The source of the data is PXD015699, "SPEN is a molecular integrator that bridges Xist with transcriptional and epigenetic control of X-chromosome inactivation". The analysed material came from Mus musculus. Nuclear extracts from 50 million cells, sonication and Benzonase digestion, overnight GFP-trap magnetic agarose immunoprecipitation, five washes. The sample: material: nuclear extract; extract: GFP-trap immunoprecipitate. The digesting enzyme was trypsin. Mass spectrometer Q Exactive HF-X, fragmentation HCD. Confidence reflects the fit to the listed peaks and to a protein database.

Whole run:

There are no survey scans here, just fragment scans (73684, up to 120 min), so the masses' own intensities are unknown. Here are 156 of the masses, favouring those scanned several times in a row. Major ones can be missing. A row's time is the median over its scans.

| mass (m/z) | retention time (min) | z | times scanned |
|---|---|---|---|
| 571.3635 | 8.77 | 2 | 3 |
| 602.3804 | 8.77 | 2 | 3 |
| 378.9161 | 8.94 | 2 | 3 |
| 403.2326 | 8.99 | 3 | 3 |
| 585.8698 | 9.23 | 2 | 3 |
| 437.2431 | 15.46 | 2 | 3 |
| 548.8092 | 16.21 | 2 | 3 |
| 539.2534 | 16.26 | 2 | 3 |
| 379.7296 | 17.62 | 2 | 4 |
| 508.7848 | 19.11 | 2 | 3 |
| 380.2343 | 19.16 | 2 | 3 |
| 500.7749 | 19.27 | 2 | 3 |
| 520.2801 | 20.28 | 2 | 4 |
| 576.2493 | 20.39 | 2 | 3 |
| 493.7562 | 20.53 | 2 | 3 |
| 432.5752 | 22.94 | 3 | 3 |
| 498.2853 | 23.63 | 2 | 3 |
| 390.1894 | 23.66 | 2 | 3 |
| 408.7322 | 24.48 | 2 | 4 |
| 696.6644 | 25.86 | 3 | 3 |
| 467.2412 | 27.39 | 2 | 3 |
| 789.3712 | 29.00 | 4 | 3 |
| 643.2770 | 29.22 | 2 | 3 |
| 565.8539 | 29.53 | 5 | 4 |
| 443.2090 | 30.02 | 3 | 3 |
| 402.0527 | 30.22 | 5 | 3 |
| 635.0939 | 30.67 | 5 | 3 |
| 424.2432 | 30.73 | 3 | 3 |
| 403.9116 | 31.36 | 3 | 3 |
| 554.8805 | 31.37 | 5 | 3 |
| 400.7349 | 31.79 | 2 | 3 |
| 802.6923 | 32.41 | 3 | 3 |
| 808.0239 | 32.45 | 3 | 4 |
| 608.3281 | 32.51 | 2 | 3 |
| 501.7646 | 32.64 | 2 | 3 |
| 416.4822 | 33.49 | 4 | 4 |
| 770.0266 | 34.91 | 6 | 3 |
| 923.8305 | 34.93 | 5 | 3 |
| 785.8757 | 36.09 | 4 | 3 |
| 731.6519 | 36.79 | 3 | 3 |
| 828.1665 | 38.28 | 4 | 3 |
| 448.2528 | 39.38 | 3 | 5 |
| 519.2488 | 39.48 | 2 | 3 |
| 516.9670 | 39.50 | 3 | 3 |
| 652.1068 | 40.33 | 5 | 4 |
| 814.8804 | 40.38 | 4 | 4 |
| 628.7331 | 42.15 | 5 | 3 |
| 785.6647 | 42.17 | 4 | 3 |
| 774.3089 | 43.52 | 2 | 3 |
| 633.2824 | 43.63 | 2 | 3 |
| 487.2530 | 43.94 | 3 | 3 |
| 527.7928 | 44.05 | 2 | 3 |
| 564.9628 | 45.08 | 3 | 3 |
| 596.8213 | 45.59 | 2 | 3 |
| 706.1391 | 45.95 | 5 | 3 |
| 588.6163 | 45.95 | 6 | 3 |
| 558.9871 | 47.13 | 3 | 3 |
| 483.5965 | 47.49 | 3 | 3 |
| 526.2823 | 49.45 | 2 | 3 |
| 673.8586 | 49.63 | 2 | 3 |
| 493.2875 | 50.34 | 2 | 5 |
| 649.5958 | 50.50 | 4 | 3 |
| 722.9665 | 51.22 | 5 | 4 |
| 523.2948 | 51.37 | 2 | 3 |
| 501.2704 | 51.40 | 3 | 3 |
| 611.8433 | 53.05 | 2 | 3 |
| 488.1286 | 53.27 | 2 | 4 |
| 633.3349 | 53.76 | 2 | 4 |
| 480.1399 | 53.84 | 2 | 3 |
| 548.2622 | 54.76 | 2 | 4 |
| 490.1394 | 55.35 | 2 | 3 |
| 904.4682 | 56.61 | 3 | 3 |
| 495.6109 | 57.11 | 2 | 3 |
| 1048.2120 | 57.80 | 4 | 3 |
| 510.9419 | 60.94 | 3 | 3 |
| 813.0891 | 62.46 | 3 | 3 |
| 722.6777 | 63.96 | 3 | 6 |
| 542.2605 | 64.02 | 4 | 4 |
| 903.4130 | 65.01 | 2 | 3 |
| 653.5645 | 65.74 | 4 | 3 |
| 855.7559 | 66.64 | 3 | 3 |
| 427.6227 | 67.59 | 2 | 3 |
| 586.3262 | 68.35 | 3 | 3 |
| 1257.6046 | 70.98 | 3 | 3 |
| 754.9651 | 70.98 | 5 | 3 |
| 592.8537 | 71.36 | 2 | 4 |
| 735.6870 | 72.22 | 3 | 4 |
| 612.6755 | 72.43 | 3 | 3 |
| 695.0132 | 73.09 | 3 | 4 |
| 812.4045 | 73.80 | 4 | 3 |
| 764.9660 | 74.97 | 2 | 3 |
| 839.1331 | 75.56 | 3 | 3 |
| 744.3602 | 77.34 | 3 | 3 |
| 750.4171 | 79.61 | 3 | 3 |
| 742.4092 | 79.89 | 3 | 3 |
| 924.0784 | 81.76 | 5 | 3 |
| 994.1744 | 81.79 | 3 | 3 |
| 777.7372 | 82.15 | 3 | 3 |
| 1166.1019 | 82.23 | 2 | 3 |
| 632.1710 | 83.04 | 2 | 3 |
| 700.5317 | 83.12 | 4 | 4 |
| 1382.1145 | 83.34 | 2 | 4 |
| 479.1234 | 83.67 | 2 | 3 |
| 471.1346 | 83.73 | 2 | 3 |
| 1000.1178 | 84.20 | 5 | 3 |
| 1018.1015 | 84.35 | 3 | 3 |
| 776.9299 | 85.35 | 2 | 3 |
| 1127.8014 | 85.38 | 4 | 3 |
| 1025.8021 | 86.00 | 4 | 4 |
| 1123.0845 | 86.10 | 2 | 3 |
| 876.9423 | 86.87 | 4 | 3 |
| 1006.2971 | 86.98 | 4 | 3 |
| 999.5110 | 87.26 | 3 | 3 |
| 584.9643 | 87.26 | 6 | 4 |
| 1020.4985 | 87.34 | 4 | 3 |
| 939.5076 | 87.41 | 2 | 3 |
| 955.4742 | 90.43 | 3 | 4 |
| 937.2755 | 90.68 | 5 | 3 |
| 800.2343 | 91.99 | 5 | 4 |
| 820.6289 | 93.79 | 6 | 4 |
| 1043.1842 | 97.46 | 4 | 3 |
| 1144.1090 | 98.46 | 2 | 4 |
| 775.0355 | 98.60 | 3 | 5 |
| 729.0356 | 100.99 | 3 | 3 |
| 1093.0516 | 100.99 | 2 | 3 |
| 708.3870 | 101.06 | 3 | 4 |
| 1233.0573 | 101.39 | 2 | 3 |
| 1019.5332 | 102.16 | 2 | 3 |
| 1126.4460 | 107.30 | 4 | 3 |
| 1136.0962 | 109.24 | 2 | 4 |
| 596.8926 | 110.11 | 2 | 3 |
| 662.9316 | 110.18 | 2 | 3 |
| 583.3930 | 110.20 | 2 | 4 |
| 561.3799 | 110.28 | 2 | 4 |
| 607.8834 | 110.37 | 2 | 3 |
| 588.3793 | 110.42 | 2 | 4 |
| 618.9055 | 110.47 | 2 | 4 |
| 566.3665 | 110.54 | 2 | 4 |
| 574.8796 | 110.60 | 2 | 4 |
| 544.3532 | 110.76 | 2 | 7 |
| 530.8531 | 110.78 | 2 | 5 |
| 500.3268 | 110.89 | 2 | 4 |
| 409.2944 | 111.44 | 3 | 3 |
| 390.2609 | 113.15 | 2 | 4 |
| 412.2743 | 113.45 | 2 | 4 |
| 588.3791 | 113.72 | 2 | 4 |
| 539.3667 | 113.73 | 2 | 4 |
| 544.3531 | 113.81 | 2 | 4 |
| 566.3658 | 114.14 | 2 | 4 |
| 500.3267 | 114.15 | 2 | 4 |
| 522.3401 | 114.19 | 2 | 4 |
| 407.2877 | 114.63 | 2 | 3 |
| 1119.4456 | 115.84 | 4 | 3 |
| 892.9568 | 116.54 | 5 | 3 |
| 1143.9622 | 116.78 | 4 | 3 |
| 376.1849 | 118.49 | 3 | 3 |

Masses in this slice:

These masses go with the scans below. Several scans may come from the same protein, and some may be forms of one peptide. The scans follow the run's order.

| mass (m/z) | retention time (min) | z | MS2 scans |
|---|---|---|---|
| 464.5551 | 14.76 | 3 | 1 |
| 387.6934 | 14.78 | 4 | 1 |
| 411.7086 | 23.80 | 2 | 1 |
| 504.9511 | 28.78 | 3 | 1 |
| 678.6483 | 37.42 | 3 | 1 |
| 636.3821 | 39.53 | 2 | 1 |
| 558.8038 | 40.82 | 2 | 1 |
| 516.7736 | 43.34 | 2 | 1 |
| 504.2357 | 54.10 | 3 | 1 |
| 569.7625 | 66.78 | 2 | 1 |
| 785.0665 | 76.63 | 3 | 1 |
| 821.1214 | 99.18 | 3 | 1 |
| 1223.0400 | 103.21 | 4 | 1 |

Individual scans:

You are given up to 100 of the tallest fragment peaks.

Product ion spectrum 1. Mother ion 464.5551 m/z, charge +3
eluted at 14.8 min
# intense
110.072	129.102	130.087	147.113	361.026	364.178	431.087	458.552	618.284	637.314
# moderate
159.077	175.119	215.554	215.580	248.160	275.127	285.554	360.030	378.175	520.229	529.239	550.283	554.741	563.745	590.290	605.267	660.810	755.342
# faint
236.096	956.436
ID: ASSRSEHSGGTSTK
Estimated confidence: almost certain
Source protein: Protein kinase C binding protein 1 (Zmynd8, Q80Y82)
Fragment annotation:
ion	m/z
imm(H)	110.072
y1-H2O+	129.102
y1-NH3+	130.087
y1+	147.113
b2+	159.077
y2+	248.160
b7++	378.175
precursor-H2O+++	458.552
b11-H2O++	520.229
b11++	529.239
y6+	550.283
b12-H2O++	563.745
a6+	590.290
b6+	618.284
y7+	637.314
y13++	660.810
b7+	755.342

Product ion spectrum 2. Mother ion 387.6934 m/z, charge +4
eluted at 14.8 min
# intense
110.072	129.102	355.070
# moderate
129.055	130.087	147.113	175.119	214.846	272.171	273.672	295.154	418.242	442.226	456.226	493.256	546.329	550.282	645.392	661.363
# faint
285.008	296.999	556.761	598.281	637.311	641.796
Against scan 1, this peptide measures about 156.10 Da heavier. Recurring here: that scan's y1+, y6+ and y7+. Moved by the same mass, divided by the ion's charge: that scan's b7++ to 456.226 (b8++ here).
ID: RASSRSEHSGGTSTK
Estimated confidence: highly likely
Source protein: Protein kinase C binding protein 1 (Zmynd8, Q80Y82)
Fragment annotation:
ion	m/z
imm(H)	110.072
y1-H2O+	129.102
y1-NH3+	130.087
y1+	147.113
b8++	456.226
y5+	493.256
y6+	550.282
b11++	556.761
b12-H2O++	598.281
y7+	637.311
b13-H2O++	641.796

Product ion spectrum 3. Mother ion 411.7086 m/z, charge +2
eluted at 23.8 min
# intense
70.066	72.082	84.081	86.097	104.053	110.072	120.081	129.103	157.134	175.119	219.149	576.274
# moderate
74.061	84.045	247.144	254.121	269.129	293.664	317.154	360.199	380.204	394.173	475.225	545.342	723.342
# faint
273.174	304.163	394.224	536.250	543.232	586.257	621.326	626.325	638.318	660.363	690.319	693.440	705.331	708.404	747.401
ID: VFTDANR
Estimated confidence: almost certain
Source protein: POZ (BTB) and AT hook-containing zinc finger 1 (Patz1, Q5NBY9)
Fragment annotation:
ion	m/z
imm(V)	72.082
imm(T)	74.061
imm(F)	120.081
y1+	175.119
a2+	219.149
b2+	247.144
y3+	360.199
y4+	475.225
y5+	576.274
y6-H2O+	705.331
y6+	723.342

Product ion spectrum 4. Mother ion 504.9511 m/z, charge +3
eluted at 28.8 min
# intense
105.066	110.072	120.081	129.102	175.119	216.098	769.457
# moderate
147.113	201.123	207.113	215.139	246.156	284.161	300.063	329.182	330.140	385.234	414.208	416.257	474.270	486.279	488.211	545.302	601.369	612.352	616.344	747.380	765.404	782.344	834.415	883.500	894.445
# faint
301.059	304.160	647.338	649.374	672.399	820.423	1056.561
ID: SQLSTINPAGKPTAK
Estimated confidence: almost certain
Source protein: Band 4.1-like protein 4A (Epb41l4a, P52963)
Fragment annotation:
ion	m/z
y1-H2O+	129.102
y1+	147.113
y2-NH3+	201.123
b2+	216.098
b3+	329.182
y8++	385.234
y4+	416.257
y6+	601.369
y13++	649.374
y7+	672.399
y8+	769.457
y9+	883.500

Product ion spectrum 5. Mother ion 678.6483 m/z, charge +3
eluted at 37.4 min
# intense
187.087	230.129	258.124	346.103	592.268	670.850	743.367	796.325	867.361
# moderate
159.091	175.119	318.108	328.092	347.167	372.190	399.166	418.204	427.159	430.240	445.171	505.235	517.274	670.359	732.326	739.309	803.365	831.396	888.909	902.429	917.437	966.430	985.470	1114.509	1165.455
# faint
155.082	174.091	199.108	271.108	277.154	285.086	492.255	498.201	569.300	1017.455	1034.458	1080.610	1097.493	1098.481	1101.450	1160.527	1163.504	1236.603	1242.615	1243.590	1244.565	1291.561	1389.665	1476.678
ID: AWDGQSFKENQPESPSAR
Estimated confidence: almost certain
Source protein: Ribosomal biogenesis protein LAS1L (Las1l, A2BE28)
Fragment annotation:
ion	m/z
imm(W)	159.091
y1+	175.119
a2+	230.129
b2+	258.124
y7++	372.190
y4+	430.240
y5+	517.274
y7+	743.367
y15++	831.396
y16++	888.909
y9+	985.470
y10-NH3+	1097.493
y10+	1114.509
b10+	1163.504
y11+	1242.615
b11+	1291.561
y12+	1389.665

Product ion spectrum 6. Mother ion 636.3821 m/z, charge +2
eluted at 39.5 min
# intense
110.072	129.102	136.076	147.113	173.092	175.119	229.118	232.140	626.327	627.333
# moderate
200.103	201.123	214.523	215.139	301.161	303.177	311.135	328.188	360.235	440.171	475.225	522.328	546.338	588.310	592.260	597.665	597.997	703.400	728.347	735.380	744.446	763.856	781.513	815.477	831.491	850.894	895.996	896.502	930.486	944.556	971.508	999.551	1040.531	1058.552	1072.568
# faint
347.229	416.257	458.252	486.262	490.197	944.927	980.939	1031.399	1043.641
ID: VEVLKEQVSIK
Estimated confidence: almost certain
Source protein: Gamma-taxilin (Txlng, Q8BHN1)
Fragment annotation:
ion	m/z
y1-H2O+	129.102
y1+	147.113
a2+	201.123
b2+	229.118
b3+	328.188
y3+	347.229
y7++	416.257
y9++	522.328
y6+	703.400
y7+	831.491
y9+	1043.641

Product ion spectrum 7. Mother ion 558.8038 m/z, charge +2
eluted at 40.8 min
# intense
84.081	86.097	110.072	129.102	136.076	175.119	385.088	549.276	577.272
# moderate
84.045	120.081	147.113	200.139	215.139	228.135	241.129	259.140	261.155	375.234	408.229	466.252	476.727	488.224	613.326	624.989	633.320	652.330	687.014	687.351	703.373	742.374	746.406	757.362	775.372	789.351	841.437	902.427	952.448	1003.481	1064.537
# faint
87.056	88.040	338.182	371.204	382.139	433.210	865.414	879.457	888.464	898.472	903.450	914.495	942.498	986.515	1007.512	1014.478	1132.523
ID: [Acetyl]-ATRLEEVTR
Estimated confidence: almost certain
Source protein: Gamma-taxilin (Txlng, Q8BHN1)
Fragment annotation:
ion	m/z
imm(E-H2O)	84.045
imm(L/I)	86.097
y1+	175.119
y2-NH3+	259.140
b3+	371.204
y3+	375.234
b5+	613.326
y5+	633.320
b6+	742.374
y6+	746.406
b7+	841.437
a8+	914.495
b8+	942.498

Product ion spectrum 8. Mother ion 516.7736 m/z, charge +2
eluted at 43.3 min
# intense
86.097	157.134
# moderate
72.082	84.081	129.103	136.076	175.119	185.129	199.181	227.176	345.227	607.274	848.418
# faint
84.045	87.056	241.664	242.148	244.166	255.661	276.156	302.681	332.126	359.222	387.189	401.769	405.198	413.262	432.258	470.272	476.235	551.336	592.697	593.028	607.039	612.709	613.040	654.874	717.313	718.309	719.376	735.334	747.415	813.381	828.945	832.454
ID: ALLQMAEEK
Estimated confidence: almost certain
Source protein: Gamma-taxilin (Txlng, Q8BHN1)
Fragment annotation:
ion	m/z
imm(E-H2O)	84.045
imm(K-NH3)	84.081
imm(L/I)	86.097
y1-H2O+	129.103
a2+	157.134
b2+	185.129
int. LL-CO	199.181
int. LL	227.176
int. LQ	242.148
y2+	276.156
int. MAE	332.126
y3-H2O+	387.189
y3+	405.198
y4+	476.235
y5+	607.274
y6-NH3+	718.309
y6+	735.334
y7+	848.418

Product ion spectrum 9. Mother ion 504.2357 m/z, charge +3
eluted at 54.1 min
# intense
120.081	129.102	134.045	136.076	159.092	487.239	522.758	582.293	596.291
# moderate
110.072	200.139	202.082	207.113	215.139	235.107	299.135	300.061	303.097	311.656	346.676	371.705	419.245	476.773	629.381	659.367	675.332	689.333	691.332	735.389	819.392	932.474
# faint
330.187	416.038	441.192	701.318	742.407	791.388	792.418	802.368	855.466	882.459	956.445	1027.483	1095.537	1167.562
ID: ESRESRLDAFWD
Estimated confidence: highly likely
Source protein: Protein kinase C binding protein 1 (Zmynd8, Q80Y82)
Fragment annotation:
ion	m/z
imm(F)	120.081
y1+	134.045
imm(W)	159.092
b8++	487.239
b9++	522.758
b10++	596.291
b11++	689.333
y11++	691.332
b8-NH3+	956.445
b9-NH3+	1027.483

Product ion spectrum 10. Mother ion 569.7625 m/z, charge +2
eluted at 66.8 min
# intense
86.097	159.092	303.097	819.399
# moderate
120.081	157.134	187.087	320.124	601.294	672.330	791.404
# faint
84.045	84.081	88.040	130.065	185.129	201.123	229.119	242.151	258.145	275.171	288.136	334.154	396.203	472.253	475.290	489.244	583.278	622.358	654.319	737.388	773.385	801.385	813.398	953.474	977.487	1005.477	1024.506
ID: ESRLDAFWD
Estimated confidence: almost certain
Source protein: Protein kinase C binding protein 1 (Zmynd8, Q80Y82)
Fragment annotation:
ion	m/z
imm(E-H2O)	84.045
imm(L/I)	86.097
imm(D)	88.040
imm(F)	120.081
imm(W)	159.092
int. LD-CO	201.123
int. LD	229.119
y2+	320.124
int. FW	334.154
int. SRLD	472.253
b5-H2O+	583.278
b5+	601.294
b6-H2O+	654.319
b6+	672.330
a7+	791.404
b7-H2O+	801.385
b7+	819.399
a8+	977.487
b8+	1005.477
Probable co-eluting peptide: IACLDFSLQK, 2+, precursor 569.30. Ions: b2+ 185.129, y2+ 275.171, b3+ 288.136, y4+ 475.290, y5+ 622.358, y8+ 953.474, y9+ 1024.506

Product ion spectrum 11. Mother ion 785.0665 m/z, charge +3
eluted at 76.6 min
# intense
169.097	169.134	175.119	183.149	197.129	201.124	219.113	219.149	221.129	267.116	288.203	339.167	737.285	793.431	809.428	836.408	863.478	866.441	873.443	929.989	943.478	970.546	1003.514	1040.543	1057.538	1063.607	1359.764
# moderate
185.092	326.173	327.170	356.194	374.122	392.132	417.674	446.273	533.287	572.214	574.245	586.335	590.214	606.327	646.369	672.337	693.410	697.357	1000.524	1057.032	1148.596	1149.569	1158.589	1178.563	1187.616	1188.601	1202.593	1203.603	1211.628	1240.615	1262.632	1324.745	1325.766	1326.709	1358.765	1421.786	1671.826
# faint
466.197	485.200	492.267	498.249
ID: none found

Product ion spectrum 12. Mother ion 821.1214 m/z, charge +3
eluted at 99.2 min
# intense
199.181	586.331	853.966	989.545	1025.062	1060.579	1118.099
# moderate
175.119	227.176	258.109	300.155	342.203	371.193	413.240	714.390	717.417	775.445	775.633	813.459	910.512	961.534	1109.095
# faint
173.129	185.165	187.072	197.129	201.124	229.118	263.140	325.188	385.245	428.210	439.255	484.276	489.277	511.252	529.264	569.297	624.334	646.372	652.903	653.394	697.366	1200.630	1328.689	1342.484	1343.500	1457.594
ID: LIDAAGTLGTDELRLLYGMALVR
Estimated confidence: highly likely
Source protein: Ribosomal biogenesis protein LAS1L (Las1l, A2BE28)
Fragment annotation:
ion	m/z
y1+	175.119
int. DA	187.072
a2+	199.181
int. ID-CO	201.124
b2+	227.176
int. ID	229.118
int. DAA	258.109
int. IDA	300.155
b3+	342.203
int. IDAA	371.193
a4+	385.245
b4+	413.240
b5+	484.276
b7-H2O+	624.334
y6+	646.372
y11++	652.903
y12++	717.417
y15++	853.966
y16++	910.512
y18++	989.545
y19++	1025.062
y20++	1060.579
y21-H2O++	1109.095
y21++	1118.099

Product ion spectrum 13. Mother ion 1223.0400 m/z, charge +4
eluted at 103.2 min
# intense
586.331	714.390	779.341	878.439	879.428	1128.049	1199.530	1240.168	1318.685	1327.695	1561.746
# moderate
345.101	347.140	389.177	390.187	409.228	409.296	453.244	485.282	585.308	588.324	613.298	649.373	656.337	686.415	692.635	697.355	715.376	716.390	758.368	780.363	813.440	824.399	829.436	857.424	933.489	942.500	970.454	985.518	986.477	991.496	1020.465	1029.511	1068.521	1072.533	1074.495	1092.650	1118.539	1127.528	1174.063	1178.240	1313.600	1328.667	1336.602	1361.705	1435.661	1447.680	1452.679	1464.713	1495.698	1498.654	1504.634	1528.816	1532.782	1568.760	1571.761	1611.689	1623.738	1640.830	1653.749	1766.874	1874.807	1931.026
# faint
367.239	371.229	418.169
ID: no confident match

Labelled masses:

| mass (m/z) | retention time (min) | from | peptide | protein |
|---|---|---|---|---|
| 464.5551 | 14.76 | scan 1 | ASSRSEHSGGTSTK | Zmynd8 |
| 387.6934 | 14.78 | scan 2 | RASSRSEHSGGTSTK | Zmynd8 |
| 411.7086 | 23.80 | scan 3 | VFTDANR | Patz1 |
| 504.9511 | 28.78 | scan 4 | SQLSTINPAGKPTAK | Epb41l4a |
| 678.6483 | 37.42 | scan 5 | AWDGQSFKENQPESPSAR | Las1l |
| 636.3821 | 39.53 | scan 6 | VEVLKEQVSIK | Txlng |
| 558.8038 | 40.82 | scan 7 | [Acetyl]-ATRLEEVTR | Txlng |
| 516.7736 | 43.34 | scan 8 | ALLQMAEEK | Txlng |
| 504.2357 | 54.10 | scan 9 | ESRESRLDAFWD | Zmynd8 |
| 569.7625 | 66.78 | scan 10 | ESRLDAFWD | Zmynd8 |
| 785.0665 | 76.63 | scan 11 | unknown | - |
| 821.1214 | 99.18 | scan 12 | LIDAAGTLGTDELRLLYGMALVR | Las1l |
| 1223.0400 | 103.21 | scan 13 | unknown | - |

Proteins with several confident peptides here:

- Scans 1, 2, 9 and 10: 4 peptides of Protein kinase C binding protein 1 (Zmynd8, Q80Y82). These scans cover residues 1224-1238 and 1244-1255 of its 1255 residues.
- Scans 5 and 12: 2 peptides of Ribosomal biogenesis protein LAS1L (Las1l, A2BE28). These scans cover residues 7-24 and 84-106 of its 776 residues.
- Scans 6, 7 and 8: 3 peptides of Gamma-taxilin (Txlng, Q8BHN1). These scans cover residues 2-10, 409-417 and 452-462 of its 524 residues.